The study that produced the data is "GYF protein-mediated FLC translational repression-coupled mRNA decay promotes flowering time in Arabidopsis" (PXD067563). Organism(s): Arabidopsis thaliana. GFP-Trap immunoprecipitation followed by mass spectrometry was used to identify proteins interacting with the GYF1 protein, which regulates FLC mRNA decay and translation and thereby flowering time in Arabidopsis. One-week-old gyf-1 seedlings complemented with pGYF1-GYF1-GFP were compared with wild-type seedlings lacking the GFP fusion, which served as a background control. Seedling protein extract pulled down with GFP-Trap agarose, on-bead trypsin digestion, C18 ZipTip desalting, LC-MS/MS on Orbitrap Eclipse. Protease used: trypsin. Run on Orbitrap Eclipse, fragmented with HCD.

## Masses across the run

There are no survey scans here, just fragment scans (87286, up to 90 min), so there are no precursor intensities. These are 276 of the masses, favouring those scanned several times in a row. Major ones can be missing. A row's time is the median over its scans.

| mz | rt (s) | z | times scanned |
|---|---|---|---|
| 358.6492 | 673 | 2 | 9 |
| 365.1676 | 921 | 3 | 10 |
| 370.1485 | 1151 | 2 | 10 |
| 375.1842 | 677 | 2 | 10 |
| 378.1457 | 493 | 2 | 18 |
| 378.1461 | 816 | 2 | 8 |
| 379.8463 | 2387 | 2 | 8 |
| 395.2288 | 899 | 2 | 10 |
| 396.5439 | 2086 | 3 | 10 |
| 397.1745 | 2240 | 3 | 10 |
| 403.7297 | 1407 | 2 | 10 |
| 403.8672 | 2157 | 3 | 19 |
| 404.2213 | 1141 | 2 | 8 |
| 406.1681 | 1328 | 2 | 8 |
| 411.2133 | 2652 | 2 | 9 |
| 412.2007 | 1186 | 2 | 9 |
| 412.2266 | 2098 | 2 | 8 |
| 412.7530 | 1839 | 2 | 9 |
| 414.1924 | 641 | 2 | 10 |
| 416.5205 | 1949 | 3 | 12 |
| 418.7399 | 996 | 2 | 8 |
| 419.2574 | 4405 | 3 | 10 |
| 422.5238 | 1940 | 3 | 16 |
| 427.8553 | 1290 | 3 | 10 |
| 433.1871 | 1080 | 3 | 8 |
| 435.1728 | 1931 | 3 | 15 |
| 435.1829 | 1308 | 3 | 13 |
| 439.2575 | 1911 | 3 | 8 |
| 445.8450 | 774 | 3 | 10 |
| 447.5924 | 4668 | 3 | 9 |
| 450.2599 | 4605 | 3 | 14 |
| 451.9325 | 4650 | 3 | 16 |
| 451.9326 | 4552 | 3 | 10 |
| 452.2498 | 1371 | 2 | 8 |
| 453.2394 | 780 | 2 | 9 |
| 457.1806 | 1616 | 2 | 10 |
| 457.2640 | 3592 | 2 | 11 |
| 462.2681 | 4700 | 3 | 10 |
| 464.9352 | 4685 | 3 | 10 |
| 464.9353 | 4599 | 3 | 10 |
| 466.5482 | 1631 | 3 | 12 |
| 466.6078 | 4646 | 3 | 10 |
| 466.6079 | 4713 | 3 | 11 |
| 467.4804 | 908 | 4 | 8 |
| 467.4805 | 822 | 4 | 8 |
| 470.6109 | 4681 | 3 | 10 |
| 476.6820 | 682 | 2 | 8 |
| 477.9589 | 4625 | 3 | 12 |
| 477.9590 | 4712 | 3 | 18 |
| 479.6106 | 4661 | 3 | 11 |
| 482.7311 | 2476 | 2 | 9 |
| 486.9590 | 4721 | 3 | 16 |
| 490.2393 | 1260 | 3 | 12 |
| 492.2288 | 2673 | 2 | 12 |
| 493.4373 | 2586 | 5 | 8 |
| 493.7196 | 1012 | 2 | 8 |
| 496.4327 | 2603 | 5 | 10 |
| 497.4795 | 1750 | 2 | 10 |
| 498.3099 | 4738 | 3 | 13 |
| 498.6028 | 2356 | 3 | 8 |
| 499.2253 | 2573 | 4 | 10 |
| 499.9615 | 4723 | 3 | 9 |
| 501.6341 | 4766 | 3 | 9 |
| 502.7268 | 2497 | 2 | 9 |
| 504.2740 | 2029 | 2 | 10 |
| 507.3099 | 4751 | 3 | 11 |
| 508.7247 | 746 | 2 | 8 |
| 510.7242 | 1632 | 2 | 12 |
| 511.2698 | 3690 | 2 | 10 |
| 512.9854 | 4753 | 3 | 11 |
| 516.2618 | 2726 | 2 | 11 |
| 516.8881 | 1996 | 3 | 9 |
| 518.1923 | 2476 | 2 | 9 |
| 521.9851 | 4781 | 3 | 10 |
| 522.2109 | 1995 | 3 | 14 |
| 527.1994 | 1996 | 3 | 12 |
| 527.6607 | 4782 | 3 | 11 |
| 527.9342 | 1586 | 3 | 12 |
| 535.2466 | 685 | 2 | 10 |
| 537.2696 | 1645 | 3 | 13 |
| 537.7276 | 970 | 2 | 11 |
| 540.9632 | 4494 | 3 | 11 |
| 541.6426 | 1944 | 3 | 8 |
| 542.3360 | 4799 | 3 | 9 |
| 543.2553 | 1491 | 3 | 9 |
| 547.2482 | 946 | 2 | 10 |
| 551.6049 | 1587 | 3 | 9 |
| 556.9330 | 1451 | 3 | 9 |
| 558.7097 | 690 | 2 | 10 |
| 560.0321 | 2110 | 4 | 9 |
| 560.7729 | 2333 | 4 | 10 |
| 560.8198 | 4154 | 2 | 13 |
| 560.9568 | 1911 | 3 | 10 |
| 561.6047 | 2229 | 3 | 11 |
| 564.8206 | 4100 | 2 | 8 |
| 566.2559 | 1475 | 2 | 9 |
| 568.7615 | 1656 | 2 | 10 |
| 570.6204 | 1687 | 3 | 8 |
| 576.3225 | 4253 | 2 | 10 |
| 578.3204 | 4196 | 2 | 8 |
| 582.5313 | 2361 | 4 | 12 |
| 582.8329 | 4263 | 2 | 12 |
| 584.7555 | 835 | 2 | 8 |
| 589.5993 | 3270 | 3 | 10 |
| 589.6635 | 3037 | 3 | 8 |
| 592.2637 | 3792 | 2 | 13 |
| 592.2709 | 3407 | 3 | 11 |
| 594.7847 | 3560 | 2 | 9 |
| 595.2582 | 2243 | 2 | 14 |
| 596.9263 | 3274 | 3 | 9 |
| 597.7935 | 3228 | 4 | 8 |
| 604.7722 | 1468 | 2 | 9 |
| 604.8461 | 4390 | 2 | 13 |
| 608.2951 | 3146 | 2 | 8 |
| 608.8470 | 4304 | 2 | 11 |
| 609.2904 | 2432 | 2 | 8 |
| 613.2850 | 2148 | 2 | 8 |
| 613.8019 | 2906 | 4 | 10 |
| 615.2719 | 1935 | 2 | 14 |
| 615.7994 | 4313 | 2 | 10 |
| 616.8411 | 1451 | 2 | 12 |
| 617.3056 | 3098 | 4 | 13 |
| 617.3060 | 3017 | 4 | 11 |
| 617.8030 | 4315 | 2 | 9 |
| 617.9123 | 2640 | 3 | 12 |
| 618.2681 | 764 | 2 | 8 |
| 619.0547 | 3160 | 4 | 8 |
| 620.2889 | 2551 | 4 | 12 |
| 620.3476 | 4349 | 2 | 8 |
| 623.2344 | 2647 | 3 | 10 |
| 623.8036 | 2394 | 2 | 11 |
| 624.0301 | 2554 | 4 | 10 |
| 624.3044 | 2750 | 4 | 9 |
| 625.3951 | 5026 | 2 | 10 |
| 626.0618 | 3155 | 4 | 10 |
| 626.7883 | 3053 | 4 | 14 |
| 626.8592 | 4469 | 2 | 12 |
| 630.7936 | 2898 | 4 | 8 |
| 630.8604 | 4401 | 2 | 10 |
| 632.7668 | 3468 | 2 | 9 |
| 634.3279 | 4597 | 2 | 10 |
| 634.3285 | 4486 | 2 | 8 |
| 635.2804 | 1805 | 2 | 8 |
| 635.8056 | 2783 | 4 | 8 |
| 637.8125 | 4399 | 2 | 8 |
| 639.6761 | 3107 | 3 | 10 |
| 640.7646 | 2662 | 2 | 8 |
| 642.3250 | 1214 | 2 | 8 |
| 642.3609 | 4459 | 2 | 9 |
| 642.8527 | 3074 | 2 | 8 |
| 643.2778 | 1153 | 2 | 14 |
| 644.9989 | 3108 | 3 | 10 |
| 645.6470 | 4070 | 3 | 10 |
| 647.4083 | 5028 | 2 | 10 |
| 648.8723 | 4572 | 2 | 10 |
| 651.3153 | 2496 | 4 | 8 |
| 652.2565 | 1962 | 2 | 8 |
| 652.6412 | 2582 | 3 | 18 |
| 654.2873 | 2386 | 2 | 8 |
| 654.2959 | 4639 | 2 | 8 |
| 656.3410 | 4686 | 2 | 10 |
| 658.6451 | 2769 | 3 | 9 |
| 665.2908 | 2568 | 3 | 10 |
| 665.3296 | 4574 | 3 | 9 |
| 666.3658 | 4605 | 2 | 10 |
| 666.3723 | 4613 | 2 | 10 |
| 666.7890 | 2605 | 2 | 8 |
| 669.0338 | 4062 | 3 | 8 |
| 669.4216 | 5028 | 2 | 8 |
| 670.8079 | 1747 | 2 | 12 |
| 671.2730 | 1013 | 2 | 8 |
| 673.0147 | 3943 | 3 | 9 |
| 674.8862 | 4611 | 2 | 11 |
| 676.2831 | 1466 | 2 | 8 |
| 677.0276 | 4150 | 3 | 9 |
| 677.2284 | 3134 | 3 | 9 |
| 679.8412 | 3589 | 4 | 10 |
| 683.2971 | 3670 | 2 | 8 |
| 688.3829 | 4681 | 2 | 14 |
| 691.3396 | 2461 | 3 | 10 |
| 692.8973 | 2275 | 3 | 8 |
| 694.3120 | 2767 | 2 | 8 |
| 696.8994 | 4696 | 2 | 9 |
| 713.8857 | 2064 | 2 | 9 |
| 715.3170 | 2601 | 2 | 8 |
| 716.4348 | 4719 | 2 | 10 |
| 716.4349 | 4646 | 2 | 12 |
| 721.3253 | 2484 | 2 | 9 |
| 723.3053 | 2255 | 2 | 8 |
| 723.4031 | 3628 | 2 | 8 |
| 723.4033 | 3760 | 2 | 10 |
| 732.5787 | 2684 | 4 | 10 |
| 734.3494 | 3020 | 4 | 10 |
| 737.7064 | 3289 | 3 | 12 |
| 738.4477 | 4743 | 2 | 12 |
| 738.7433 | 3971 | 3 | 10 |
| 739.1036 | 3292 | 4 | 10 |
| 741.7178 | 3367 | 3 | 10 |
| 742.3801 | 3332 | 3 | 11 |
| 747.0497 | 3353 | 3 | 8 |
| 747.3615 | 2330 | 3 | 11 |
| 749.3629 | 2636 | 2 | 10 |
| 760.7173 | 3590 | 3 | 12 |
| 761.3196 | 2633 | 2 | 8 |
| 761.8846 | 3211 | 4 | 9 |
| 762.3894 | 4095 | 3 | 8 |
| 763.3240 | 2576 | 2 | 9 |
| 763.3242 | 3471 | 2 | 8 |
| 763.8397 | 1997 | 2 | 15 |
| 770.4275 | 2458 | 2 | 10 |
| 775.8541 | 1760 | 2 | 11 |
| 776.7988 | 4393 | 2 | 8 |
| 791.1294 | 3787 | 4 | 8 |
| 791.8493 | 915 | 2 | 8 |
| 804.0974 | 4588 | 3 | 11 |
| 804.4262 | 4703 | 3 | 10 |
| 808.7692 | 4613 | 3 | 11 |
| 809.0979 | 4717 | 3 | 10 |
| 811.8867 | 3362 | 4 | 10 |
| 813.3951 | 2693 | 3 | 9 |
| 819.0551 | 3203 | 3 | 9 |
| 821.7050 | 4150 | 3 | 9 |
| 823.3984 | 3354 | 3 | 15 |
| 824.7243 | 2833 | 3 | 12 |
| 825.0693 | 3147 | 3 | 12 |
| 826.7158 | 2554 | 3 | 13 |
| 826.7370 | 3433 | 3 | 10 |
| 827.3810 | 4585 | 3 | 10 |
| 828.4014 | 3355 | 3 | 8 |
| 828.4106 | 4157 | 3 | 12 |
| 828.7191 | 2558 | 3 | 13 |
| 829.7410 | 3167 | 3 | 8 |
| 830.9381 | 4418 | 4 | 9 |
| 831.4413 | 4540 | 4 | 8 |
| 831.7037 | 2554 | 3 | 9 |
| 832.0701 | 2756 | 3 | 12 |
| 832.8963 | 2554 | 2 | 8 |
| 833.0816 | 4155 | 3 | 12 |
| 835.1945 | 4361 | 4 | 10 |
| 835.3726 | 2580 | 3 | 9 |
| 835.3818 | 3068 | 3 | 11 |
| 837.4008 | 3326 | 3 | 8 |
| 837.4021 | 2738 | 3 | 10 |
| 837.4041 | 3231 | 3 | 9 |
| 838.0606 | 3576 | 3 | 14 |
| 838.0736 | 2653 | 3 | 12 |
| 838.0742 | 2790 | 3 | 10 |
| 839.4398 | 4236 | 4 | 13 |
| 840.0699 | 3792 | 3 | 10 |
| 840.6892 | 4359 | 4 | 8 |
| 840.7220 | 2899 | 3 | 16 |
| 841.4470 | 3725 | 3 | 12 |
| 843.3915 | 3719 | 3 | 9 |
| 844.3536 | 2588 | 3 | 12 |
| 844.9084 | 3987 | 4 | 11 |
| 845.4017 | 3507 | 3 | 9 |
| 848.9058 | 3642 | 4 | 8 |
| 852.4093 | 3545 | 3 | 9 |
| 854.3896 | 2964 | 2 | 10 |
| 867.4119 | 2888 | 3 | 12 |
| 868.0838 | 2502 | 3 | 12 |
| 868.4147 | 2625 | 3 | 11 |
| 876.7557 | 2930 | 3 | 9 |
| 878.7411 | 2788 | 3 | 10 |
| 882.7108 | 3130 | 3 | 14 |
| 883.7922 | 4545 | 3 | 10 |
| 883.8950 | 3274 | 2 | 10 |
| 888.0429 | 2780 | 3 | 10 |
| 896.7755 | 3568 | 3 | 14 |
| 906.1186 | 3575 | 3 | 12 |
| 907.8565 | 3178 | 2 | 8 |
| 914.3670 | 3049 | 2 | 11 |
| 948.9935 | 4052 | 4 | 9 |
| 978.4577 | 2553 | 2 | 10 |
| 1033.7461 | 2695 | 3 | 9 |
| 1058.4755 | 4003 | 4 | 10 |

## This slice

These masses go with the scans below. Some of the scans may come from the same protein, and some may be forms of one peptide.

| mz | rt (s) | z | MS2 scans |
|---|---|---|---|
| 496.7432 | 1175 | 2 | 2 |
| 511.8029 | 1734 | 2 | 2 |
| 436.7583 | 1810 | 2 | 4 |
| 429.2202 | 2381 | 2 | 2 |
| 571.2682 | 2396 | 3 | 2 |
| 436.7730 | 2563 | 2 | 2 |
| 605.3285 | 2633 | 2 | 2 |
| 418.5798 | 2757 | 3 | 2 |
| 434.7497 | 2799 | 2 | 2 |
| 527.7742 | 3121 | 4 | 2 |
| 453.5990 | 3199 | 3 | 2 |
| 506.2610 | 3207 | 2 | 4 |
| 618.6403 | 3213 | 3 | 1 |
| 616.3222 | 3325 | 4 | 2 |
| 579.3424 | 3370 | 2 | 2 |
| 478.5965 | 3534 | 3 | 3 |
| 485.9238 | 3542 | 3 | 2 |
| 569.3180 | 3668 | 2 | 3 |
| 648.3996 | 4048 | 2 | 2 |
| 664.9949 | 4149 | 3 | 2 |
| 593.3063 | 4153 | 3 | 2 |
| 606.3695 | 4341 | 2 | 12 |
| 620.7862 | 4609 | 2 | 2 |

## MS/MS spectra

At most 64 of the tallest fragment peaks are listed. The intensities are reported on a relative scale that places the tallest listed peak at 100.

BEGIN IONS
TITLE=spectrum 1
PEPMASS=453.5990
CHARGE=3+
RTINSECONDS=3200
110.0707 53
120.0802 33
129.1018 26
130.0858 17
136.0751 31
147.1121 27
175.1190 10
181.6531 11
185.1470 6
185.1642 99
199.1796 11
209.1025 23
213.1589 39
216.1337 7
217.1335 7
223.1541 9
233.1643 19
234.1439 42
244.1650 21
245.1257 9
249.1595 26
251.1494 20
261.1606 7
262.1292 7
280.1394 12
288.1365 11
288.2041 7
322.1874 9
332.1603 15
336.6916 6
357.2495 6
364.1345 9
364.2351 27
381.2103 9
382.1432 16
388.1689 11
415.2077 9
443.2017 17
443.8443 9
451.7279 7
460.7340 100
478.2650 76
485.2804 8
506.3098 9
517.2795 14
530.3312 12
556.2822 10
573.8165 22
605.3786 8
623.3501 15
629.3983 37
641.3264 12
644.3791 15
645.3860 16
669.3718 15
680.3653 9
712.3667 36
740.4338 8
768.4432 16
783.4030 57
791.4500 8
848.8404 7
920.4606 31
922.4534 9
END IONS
Sequence: IVLLHAAYPFSK (high, 99%)
From: Nodulin/glutamine synthase-like protein (NODGS, F4J9A0)
Annotated peaks:
imm H 110.0707
imm F 120.0802
y1-18 129.1018
y1-17 130.0858
imm Y 136.0751
y1 147.1121
a2 185.1642
internal-HA 209.1025
b2 213.1589
y2-18 216.1337
internal-PF-28 217.1335
internal-LH-28 223.1541
y2 234.1439
internal-PF 245.1257
internal-LH 251.1494
internal-HAA 280.1394
internal-LHA 322.1874
internal-AYP 332.1603
internal-LLH 364.2351
y3 381.2103
internal-HAAY 443.2017
y8-18^2 451.7279
y8^2 460.7340
y4 478.2650
y9^2 517.2795
y10^2 573.8165
y11^2 623.3501
y5 641.3264
y6 712.3667
y7 783.4030
y8 920.4606

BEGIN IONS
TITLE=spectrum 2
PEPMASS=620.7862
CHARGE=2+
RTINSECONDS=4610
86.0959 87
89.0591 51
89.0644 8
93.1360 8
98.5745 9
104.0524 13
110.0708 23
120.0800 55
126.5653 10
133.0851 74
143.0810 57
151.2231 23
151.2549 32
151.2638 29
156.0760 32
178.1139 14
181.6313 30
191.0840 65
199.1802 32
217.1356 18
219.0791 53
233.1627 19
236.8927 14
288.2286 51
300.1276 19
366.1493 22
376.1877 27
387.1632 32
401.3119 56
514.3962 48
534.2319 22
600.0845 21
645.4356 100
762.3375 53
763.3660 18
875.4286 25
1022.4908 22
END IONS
Sequence: SMFLDLFSGSH (high, 99%)
From: Coatomer subunit alpha-2 (At2g21390, Q9SJT9)
Annotated peaks:
imm L/I 86.0959
imm M 104.0524
imm H 110.0708
imm F 120.0800
y1 156.0760
a2 191.0840
b2 219.0791
y3 300.1276
b3 366.1493
internal-FLD 376.1877
y4 387.1632
y5 534.2319
y7 762.3375
y8 875.4286
y9 1022.4908

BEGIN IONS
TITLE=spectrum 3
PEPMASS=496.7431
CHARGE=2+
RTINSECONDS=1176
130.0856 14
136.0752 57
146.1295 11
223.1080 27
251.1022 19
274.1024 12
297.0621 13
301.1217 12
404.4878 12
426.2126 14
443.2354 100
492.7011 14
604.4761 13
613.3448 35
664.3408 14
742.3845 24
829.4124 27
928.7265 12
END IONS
Sequence: YSEGIPGNR (high, 99%)
From: Serine hydroxymethyltransferase 4 (SHM4, O23254)
Annotated peaks:
imm Y 136.0752
a2 223.1080
b2 251.1022
internal-SEG 274.1024
y4-17 426.2126
y4 443.2354
y6 613.3448
y7 742.3845
y8 829.4124

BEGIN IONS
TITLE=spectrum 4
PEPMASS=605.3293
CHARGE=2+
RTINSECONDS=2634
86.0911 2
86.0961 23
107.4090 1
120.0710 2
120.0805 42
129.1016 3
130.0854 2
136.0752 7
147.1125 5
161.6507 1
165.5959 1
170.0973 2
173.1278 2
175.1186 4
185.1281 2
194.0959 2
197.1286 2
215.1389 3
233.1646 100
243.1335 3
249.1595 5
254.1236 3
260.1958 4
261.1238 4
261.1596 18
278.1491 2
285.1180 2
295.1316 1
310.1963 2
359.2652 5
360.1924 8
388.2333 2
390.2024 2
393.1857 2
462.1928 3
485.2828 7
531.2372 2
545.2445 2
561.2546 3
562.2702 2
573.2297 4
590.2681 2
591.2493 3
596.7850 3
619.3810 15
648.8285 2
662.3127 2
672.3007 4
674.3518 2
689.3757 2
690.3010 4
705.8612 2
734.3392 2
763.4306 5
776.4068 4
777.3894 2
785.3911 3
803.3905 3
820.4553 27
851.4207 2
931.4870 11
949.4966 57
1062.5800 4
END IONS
Sequence: FIEGGSPYVLK (high, 99%)
From: hypothetical protein (At1g52510, A0A178W824)
Annotated peaks:
imm L/I 86.0961
imm F 120.0805
y1-18 129.1016
y1-17 130.0854
imm Y 136.0752
y1 147.1125
internal-IE-28 215.1389
a2 233.1646
internal-IE 243.1335
y2 260.1958
internal-PY 261.1238
b2 261.1596
y5^2 310.1963
y3 359.2652
internal-PYV 360.1924
b3 390.2024
y5 619.3810
y7 763.4306
y8 820.4553
y9-18 931.4870
y9 949.4966
y10 1062.5800

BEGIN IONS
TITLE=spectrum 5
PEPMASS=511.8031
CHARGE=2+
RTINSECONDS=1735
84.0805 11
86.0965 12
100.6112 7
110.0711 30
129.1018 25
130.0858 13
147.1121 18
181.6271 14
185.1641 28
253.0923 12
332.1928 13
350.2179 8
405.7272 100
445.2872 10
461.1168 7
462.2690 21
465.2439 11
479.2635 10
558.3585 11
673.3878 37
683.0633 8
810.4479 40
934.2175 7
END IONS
Sequence: VLHDLLGQK (high, 99%)
From: Nodulin/glutamine synthase-like protein (NODGS, F4J9A0)
Annotated peaks:
imm K-17 84.0805
imm L/I 86.0965
imm H 110.0711
y1-18 129.1018
y1-17 130.0858
y1 147.1121
a2 185.1641
internal-HD 253.0923
y3 332.1928
b3 350.2179
y7^2 405.7272
y8^2 462.2690
b4 465.2439
internal-LHDL 479.2635
y5 558.3585
y6 673.3878
y7 810.4479

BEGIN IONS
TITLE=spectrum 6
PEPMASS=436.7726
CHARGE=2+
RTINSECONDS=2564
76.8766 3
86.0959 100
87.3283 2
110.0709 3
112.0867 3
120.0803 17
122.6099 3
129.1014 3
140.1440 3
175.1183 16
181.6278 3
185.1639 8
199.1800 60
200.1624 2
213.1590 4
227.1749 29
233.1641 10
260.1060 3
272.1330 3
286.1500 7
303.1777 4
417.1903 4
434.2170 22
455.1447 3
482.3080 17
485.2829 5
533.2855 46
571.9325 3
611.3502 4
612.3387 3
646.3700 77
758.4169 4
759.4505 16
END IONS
Sequence: LLIVMQR (high, 99%)
From: Uncharacterized protein At5g48960; K19E20.8 (K19E20.8, Q8W4J4)
Annotated peaks:
imm L/I 86.0959
imm R-17 112.0867
y1 175.1183
internal-IV-28 185.1639
a2 199.1800
internal-IV 213.1590
b2 227.1749
internal-MQ 260.1060
y2-17 286.1500
y2 303.1777
y3-17 417.1903
y3 434.2170
y4 533.2855
y5 646.3700
y6 759.4505

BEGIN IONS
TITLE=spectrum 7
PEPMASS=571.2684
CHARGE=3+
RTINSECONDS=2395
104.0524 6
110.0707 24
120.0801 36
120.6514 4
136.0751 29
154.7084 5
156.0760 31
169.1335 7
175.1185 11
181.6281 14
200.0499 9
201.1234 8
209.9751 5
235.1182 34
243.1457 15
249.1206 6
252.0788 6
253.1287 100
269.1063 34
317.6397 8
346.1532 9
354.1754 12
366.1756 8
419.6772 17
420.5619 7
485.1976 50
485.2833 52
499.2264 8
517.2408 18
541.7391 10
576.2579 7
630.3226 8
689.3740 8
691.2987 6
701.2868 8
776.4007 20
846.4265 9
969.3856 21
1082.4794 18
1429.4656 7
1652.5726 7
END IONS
Sequence: MHVEHGYDLIYTPH (high, 99%)
From: Threonine--tRNA ligase, chloroplastic/mitochondrial 2 (EMB2761, F4IFC5)
Annotated peaks:
imm M 104.0524
imm H 110.0707
imm Y 136.0751
y1 156.0760
y2-18 235.1182
y2 253.1287
b2 269.1063
b5^2 317.6397
b6^2 346.1532
y3 354.1754
internal-HVE 366.1756
b8^2 485.1976
y4-18 499.2264
y4 517.2408
b9^2 541.7391
y5 630.3226
b6 691.2987
b8 969.3856
b9 1082.4794

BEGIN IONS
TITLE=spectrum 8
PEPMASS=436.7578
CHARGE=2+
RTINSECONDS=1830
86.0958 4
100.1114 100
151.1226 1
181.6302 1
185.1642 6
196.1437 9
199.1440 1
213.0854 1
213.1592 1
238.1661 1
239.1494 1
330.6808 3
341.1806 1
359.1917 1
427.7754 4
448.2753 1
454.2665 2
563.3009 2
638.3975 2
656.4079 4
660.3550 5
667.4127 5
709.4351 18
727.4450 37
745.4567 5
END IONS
Sequence: LVPDLSTK (fairly high, 90%)
From: Nodulin/glutamine synthase-like protein (NODGS, F4J9A0)
Annotated peaks:
imm L/I 86.0958
a2 185.1642
b2 213.1592
y6^2 330.6808
y4 448.2753
y5 563.3009
y6 660.3550

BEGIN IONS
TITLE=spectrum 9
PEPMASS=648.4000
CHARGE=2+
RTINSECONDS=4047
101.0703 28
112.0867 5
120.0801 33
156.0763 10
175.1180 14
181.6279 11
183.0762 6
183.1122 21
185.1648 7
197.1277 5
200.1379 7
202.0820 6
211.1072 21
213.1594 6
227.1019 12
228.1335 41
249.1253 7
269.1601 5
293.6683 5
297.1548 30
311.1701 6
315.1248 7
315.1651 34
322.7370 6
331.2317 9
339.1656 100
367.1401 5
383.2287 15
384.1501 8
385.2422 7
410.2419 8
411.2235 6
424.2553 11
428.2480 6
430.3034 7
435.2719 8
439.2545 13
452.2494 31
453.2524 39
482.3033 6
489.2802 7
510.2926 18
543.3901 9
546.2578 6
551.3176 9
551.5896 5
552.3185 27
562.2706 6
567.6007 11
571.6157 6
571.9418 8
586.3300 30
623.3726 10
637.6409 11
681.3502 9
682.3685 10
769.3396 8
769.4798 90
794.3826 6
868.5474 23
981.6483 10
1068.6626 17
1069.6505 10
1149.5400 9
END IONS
Sequence: LNSLVPEIVALK (high, 99%)
From: Nodulin/glutamine synthase-like protein (NODGS, F4J9A0)
Annotated peaks:
a2 200.1379
b2-17 211.1072
b2 228.1335
b3-18 297.1548
b3 315.1651
y3 331.2317
y7^2 385.2422
b4-18 410.2419
b4-17 411.2235
b4 428.2480
y4 430.3034
internal-LVPE 439.2545
b5-17 510.2926
y5 543.3901
internal-PEIVAL 623.3726
y7 769.4798
y8 868.5474
y10 1068.6626

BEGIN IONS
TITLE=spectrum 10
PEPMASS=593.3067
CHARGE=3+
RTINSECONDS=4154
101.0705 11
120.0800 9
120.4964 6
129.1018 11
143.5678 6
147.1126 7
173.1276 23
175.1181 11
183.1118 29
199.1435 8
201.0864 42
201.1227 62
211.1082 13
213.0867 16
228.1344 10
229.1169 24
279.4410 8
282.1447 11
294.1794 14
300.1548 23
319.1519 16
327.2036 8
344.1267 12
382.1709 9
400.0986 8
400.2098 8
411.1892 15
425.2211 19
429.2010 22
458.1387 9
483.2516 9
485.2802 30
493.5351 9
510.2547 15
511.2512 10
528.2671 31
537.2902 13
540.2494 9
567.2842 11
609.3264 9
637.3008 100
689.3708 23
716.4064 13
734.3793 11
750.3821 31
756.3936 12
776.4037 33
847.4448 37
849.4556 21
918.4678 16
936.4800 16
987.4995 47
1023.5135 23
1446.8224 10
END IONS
Sequence: EVAEVVQSSVLPDMFK (high, 99%)
From: Aconitate hydratase 1 (ACO1, Q42560)
Annotated peaks:
imm Q 101.0705
imm F 120.0800
y1-18 129.1018
y1 147.1126
internal-VV 199.1435
internal-AE 201.0864
a2 201.1227
b2-18 211.1082
internal-PD 213.0867
internal-VQ 228.1344
b2 229.1169
b3-18 282.1447
y2 294.1794
b3 300.1548
y5^2 319.1519
internal-VVQ 327.2036
internal-PDM 344.1267
b4-18 411.1892
y3 425.2211
b4 429.2010
b5-18 510.2547
b5 528.2671
y4 540.2494
y10-18^2 567.2842
b6-18 609.3264
y5 637.3008
y6 750.3821
y7 849.4556
y8-18 918.4678
y8 936.4800
y9 1023.5135

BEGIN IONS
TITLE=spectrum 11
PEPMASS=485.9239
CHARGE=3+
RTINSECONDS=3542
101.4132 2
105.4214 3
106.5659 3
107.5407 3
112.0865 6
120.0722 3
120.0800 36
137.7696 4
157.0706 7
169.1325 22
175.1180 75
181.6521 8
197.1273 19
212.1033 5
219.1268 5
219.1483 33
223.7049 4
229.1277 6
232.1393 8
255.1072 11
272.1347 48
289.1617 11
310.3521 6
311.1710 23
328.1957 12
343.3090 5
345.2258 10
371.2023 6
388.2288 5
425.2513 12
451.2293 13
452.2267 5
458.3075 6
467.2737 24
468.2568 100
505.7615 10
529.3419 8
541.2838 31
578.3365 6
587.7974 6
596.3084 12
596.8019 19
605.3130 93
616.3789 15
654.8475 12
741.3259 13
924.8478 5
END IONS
Sequence: FVQAGSEVSALLGR with a sodium ion in place of a proton (+21.982 Da) (unlocalised) (fairly high, 90%)
From: ATP synthase subunit beta, chloroplastic (atpB, P19366)
Annotated peaks:
imm R-17 112.0865
imm F 120.0800
y1 175.1180
a2 219.1483
y2 232.1393
y3-17 328.1957
y3 345.2258
y4 458.3075
y9-18^2 468.2568
y10^2 505.7615
y5 529.3419
y11^2 541.2838
y12-18^2 596.3084
y12-17^2 596.8019
y12^2 605.3130
y6 616.3789
y13^2 654.8475
b7 741.3259

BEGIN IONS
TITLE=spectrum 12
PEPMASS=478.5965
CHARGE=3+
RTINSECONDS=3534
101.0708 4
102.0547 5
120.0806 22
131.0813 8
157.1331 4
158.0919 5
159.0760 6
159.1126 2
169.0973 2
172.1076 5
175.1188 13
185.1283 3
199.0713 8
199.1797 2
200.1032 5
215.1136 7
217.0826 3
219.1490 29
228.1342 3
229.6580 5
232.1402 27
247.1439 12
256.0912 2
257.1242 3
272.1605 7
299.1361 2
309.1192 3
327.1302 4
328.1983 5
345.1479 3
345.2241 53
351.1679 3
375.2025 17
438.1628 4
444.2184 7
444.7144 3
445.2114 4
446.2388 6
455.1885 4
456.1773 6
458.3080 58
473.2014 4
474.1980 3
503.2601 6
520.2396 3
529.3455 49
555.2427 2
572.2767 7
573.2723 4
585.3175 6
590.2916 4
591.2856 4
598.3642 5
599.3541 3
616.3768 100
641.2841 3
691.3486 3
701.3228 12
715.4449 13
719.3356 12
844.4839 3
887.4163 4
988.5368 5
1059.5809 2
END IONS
Against scan 11, the neutral mass is about 21.98 Da lighter. Recurring here: that scan's y1, y2, y3, y4, y5 and y6. Shifted by that mass: that scan's b7 to 719.3356.
Sequence: FVQAGSEVSALLGR (high, 99%)
From: ATP synthase subunit beta, chloroplastic (atpB, P19366)
Annotated peaks:
imm Q 101.0708
imm E 102.0547
imm F 120.0806
internal-SA-28 131.0813
internal-AL-28 157.1331
y1-17 158.0919
internal-SA 159.0760
internal-QA-28 172.1076
y1 175.1188
internal-AL 185.1283
internal-SE-18 199.0713
internal-QA 200.1032
y2-17 215.1136
internal-SE 217.0826
a2 219.1490
internal-VQ 228.1342
y4^2 229.6580
y2 232.1402
b2 247.1439
internal-QAG 257.1242
internal-SAL 272.1605
y3-17 328.1983
y3 345.2241
b3 375.2025
b4 446.2388
y4 458.3080
b5 503.2601
y5 529.3455
b6-18 572.2767
y12-18^2 585.3175
b6 590.2916
y6-18 598.3642
y6-17 599.3541
y6 616.3768
b7-18 701.3228
y7 715.4449
b7 719.3356
y8 844.4839
b9-18 887.4163
y10 988.5368
y11 1059.5809

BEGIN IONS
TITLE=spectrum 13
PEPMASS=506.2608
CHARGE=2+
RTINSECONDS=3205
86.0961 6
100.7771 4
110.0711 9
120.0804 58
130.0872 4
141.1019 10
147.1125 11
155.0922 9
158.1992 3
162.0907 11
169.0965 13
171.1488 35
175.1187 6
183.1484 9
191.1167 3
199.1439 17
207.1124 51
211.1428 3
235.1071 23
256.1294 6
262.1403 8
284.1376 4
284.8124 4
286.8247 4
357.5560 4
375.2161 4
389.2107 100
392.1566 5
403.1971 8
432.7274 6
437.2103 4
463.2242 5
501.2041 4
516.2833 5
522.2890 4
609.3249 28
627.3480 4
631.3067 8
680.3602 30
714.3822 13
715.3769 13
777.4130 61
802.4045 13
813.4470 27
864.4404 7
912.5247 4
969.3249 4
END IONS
Sequence: FSPASFLDK (high, 99%)
From: Diaminopimelate epimerase, chloroplastic (DAPF, Q9LFG2)
Annotated peaks:
imm L/I 86.0961
imm F 120.0804
y1-17 130.0872
internal-PA-28 141.1019
y1 147.1125
internal-PA 169.0965
a2 207.1124
b2 235.1071
internal-SPA 256.1294
y2 262.1403
y7^2 389.2107
b4 403.1971
y8^2 432.7274
internal-PASFL 516.2833
y4 522.2890
y5 609.3249
internal-PASFLD 631.3067
y6 680.3602
y7 777.4130
y8 864.4404

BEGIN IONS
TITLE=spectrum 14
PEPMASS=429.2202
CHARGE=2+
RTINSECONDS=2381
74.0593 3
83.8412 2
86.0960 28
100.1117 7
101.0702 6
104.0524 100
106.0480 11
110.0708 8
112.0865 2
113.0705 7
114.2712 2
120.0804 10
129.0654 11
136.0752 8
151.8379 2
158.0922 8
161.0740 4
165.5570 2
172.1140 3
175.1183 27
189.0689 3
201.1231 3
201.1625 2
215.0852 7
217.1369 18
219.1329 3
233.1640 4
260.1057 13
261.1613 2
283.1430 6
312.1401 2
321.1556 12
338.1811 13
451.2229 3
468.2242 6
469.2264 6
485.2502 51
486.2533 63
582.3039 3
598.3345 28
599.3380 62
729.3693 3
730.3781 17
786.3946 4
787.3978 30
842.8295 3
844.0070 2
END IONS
Sequence: AGMIFYR (high, 99%)
From: Serine hydroxymethyltransferase 4 (SHM4, O23254) (or a close relative)
Annotated peaks:
imm L/I 86.0960
a2 101.0702
imm M 104.0524
imm R-17 112.0865
imm F 120.0804
b2 129.0654
imm Y 136.0752
y1-17 158.0922
internal-GM-28 161.0740
y1 175.1183
internal-GM 189.0689
internal-IF-28 233.1640
b3 260.1057
internal-IF 261.1613
y2-17 321.1556
y2 338.1811
y3-17 468.2242
y3 485.2502
y4 598.3345
y5 729.3693
y6 786.3946

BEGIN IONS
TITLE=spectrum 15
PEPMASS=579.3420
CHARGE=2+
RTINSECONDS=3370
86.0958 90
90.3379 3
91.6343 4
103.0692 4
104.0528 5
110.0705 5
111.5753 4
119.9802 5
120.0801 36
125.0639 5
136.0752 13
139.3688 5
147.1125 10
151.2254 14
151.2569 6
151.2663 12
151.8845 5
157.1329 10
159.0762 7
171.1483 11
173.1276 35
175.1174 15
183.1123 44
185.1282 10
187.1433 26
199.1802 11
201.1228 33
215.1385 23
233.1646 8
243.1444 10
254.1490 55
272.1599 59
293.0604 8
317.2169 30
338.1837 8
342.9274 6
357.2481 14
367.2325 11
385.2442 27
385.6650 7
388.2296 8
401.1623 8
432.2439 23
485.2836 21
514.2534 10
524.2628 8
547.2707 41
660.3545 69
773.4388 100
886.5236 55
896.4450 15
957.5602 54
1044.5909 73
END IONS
Sequence: ISALLIDDGLK (high, 99%)
From: Nodulin/glutamine synthase-like protein (NODGS, F4J9A0)
Annotated peaks:
imm L/I 86.0958
y1 147.1125
internal-AL-28 157.1329
internal-SA 159.0762
a2 173.1276
b2-18 183.1123
internal-AL 185.1282
b2 201.1228
b3-18 254.1490
b3 272.1599
y3 317.2169
a4 357.2481
b4-18 367.2325
b4 385.2442
y4 432.2439
y5 547.2707
y6 660.3545
y7 773.4388
y8 886.5236
y9 957.5602
y10 1044.5909

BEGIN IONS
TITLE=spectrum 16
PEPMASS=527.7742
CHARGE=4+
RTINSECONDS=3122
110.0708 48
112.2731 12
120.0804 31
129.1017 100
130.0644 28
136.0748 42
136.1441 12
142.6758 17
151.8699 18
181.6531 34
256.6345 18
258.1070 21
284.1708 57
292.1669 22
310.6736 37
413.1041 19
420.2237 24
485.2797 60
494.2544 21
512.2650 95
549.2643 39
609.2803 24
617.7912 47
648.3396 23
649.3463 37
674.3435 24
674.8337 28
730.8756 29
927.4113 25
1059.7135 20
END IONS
Sequence: YKQEVLLGHLDWNPMHK (high, 99%)
From: V-type proton ATPase subunit H (VHA-H, Q9LX65)
Annotated peaks:
imm H 110.0708
y1-18 129.1017
imm Y 136.0748
y4^2 256.6345
internal-QE 258.1070
y2 284.1708
b2 292.1669
b3 420.2237
y4-18 494.2544
y4 512.2650
b4 549.2643
y5-17 609.2803
y10^2 617.7912
b5 648.3396
y12^2 730.8756
y7 927.4113

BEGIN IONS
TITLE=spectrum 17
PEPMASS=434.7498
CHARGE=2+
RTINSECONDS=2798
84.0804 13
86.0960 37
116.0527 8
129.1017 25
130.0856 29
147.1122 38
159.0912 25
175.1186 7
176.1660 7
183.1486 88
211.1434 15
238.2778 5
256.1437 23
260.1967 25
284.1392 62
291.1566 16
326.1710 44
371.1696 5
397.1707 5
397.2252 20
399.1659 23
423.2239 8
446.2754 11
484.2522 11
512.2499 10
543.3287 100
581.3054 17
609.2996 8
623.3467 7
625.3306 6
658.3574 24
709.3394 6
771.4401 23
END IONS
Sequence: PLDPWLK (high, 99%)
From: UDP-glucose 6-dehydrogenase 4 (UGD4, Q9FM01)
Annotated peaks:
imm K-17 84.0804
imm L/I 86.0960
y1-18 129.1017
y1-17 130.0856
y1 147.1122
imm W 159.0912
a2 183.1486
b2 211.1434
internal-PW-28 256.1437
y2 260.1967
internal-PW 284.1392
b3 326.1710
internal-PWL 397.2252
internal-DPW 399.1659
b4 423.2239
y3 446.2754
internal-LDPW 512.2499
y4 543.3287
a5 581.3054
b5 609.2996
y5 658.3574
y6 771.4401

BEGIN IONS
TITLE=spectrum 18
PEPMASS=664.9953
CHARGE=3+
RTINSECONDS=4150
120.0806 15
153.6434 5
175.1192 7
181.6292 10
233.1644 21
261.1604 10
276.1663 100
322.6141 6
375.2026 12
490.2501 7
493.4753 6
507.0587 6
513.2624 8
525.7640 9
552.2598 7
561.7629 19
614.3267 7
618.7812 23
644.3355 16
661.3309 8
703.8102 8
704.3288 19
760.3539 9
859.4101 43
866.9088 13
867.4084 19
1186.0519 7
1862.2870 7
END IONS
Sequence: IFNVLGEPVDNLGPVDTR + a calcium ion in place of two protons (+37.947 Da) (site open) (low, 40%)
From: ATP synthase subunit beta, chloroplastic (atpB, P19366), if the peptide is right
Annotated peaks:
imm F 120.0806
y1 175.1192
a2 233.1644
b2 261.1604
y2 276.1663
b3 375.2026
y6 644.3355
y13^2 703.8102
y14^2 760.3539
y16^2 866.9088
y16^2 isotope 867.4084

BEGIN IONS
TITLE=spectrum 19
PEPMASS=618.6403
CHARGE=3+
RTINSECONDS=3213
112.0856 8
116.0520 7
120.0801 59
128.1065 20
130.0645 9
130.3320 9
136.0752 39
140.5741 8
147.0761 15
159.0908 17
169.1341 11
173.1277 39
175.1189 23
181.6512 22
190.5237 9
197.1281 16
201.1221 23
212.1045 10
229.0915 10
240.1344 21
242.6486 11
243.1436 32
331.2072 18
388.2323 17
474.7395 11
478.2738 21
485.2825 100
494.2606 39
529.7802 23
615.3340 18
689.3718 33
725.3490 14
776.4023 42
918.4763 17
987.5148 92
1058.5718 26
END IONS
Sequence: VTGFYNNAPQFHFVGR (high, 99%)
From: Auxin-responsive GH3 family protein (AXX17_At5g12780, A0A178UKT2)
Annotated peaks:
imm R-17 112.0856
imm F 120.0801
imm Y 136.0752
a2 173.1277
y1 175.1189
b2 201.1221
internal-NN 229.0915
b3-18 240.1344
y3 331.2072
y4 478.2738
y8^2 494.2606
y9^2 529.7802
y5 615.3340
y12^2 725.3490
y8 987.5148

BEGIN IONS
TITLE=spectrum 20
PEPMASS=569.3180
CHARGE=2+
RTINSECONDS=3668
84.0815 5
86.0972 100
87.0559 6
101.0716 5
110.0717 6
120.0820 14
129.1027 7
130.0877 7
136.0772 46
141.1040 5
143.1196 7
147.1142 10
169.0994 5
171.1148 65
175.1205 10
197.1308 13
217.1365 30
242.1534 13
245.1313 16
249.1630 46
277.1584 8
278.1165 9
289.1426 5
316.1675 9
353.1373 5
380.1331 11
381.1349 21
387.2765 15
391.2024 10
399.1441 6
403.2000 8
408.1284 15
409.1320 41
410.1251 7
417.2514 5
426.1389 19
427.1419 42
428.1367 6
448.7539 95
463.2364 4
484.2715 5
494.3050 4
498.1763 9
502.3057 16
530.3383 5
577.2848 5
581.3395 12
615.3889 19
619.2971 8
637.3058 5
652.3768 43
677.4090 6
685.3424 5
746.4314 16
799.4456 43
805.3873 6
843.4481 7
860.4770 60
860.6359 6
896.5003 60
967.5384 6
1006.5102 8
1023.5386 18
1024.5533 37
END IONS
Sequence: LGAPFASSFLK (high, 99%)
From: Auxin-responsive GH3 family protein (AXX17_At5g12780, A0A178UKT2)
Annotated peaks:
imm K-17 84.0815
imm L/I 86.0972
imm F 120.0820
y1-18 129.1027
y1-17 130.0877
internal-AP-28 141.1040
a2 143.1196
y1 147.1142
internal-AP 169.0994
b2 171.1148
internal-PF-28 217.1365
b3 242.1534
internal-PF 245.1313
internal-APF 316.1675
internal-PFAS 403.2000
y8^2 448.7539
y9^2 484.2715
y4 494.3050
y5 581.3395
internal-PFASSF 637.3058
y6 652.3768
y7 799.4456
y8 896.5003
y9 967.5384
y10 1024.5533
Further peaks fit a co-eluting peptide: IYNMIDVLR [z=2] - y1 175.1205, b2 277.1584, y3 387.2765, b3 391.2024, y4 502.3057, y5 615.3889, y6 746.4314, y7 860.4770, y8 1023.5386

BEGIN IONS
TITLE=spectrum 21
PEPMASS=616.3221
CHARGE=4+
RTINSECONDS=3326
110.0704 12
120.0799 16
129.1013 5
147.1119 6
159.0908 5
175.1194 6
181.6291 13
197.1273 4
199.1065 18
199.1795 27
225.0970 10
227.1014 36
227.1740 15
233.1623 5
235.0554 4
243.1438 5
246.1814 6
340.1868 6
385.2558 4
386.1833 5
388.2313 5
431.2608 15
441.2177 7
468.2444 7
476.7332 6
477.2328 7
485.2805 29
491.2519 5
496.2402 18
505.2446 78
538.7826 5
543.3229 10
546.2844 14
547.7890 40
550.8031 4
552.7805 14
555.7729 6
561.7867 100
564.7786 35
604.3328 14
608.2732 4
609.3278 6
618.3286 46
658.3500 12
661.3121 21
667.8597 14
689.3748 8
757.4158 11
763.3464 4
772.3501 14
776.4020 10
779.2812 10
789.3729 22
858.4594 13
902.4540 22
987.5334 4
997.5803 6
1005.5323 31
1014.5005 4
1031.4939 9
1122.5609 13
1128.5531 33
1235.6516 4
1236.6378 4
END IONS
Sequence: HSFTIHTGAGLIVPEIQDDGQVK (high, 99%)
From: Diaminopimelate epimerase, chloroplastic (DAPF, Q9LFG2)
Annotated peaks:
imm H 110.0704
imm F 120.0799
y1-18 129.1013
y1 147.1119
internal-VP 197.1273
internal-PE-28 199.1065
internal-LI-28 199.1795
b2 225.0970
internal-PE 227.1014
internal-LI 227.1740
y2 246.1814
internal-PEI 340.1868
y7-18^2 386.1833
y4 431.2608
b8^2 441.2177
internal-PEIQ 468.2444
b9^2 476.7332
b9^2 isotope 477.2328
b10-18^2 496.2402
b10^2 505.2446
y5 546.2844
b11-18^2 552.7805
y10-18^2 555.7729
b11^2 561.7867
y10^2 564.7786
b12-18^2 609.3278
b12^2 618.3286
y6 661.3121
b13^2 667.8597
y7-17 772.3501
y7 789.3729
y8 902.4540
y9 1031.4939
b11 1122.5609
y10 1128.5531
b12 1235.6516

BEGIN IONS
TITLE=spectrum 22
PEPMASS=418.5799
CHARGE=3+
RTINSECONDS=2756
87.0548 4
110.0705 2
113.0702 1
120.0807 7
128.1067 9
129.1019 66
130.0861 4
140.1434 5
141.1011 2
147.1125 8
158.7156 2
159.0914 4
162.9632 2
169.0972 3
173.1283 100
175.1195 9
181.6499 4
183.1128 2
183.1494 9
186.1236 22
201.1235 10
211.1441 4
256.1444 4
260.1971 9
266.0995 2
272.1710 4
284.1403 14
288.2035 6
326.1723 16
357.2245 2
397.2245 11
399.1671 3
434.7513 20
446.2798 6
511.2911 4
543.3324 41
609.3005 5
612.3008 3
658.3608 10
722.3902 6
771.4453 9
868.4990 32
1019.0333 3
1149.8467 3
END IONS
Relative to scan 17, the neutral mass is about 385.23 Da heavier. Shared peaks include scan 17's y1, y2, y3, y4, y5 and y6.
Sequence: SIGKPLDPWLK (high, 99%)
From: UDP-glucose 6-dehydrogenase 4 (UGD4, Q9FM01)
Annotated peaks:
y1-18 129.1019
y1-17 130.0861
y1 147.1125
imm W 159.0914
a2 173.1283
b2-18 183.1128
internal-PL-28 183.1494
internal-GK 186.1236
b2 201.1235
internal-PL 211.1441
internal-PW-28 256.1444
y2 260.1971
y4^2 272.1710
internal-PW 284.1403
internal-PLD 326.1723
internal-PWL 397.2245
internal-DPW 399.1671
y7^2 434.7513
y3 446.2798
y4 543.3324
y5 658.3608
internal-PLDPWL 722.3902
y6 771.4453
y7 868.4990

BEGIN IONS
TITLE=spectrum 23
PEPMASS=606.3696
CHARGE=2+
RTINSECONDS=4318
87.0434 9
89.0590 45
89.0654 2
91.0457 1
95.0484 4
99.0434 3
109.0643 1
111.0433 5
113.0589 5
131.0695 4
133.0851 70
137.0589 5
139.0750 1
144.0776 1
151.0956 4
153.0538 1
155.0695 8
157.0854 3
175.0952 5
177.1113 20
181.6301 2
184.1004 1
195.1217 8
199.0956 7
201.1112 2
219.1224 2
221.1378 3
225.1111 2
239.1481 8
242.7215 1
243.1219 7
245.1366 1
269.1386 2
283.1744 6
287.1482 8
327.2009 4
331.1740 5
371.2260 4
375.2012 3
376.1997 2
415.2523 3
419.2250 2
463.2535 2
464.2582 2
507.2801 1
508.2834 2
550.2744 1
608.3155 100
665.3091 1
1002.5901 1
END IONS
Sequence: no confident match

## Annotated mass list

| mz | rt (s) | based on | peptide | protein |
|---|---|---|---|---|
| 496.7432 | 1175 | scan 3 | YSEGIPGNR | SHM4 |
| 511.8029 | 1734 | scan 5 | VLHDLLGQK | NODGS |
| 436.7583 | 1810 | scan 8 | LVPDLSTK | NODGS |
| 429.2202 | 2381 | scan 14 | AGMIFYR | SHM4 (or a close relative) |
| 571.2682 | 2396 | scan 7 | MHVEHGYDLIYTPH | EMB2761 |
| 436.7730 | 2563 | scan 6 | LLIVMQR | K19E20.8 |
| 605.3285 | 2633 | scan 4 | FIEGGSPYVLK | hypothetical protein (A0A178W824) |
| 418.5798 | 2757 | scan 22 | SIGKPLDPWLK | UGD4 |
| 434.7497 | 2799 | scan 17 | PLDPWLK | UGD4 |
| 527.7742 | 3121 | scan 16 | YKQEVLLGHLDWNPMHK | VHA-H |
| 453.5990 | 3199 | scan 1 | IVLLHAAYPFSK | NODGS |
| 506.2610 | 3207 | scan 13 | FSPASFLDK | DAPF |
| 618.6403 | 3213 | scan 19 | VTGFYNNAPQFHFVGR | Auxin-responsive GH3 family protein (A0A178UKT2) |
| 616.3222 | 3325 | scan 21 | HSFTIHTGAGLIVPEIQDDGQVK | DAPF |
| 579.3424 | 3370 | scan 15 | ISALLIDDGLK | NODGS |
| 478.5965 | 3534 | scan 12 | FVQAGSEVSALLGR | atpB |
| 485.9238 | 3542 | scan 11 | FVQAGSEVSALLGR + a sodium ion in place of a proton (+21.982 Da) (site open) | atpB |
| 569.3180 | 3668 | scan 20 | LGAPFASSFLK | Auxin-responsive GH3 family protein (A0A178UKT2) |
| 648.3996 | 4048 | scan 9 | LNSLVPEIVALK | NODGS |
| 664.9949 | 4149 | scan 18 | IFNVLGEPVDNLGPVDTR with a calcium ion in place of two protons (+37.947 Da) (unlocalised) (only a guess) | atpB, if the peptide is right |
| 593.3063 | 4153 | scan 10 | EVAEVVQSSVLPDMFK | ACO1 |
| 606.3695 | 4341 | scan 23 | unknown | - |
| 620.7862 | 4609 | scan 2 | SMFLDLFSGSH | At2g21390 |

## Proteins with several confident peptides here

- Scans 1, 5, 8, 9 and 15: 5 peptides of Nodulin/glutamine synthase-like protein (NODGS, F4J9A0). These scans cover residues 95-105, 169-180, 275-286, 482-489 and 814-822 of its 852 residues.
- Scans 3 and 14: 2 peptides of Serine hydroxymethyltransferase 4 (SHM4, O23254). These scans cover residues 59-67 and 251-257 of its 471 residues. 1 of the peptides could also come from a close relative.
- Scans 13 and 21: 2 peptides of Diaminopimelate epimerase, chloroplastic (DAPF, Q9LFG2). These scans cover residues 64-72 and 171-193 of its 362 residues.
- Scans 17 and 22: 2 peptides of UDP-glucose 6-dehydrogenase 4 (UGD4, Q9FM01). These scans cover residues 464-474 of its 480 residues.
- Scans 19 and 20: 2 peptides of Auxin-responsive GH3 family protein (AXX17_At5g12780, A0A178UKT2). These scans cover residues 293-303 and 489-504 of its 672 residues.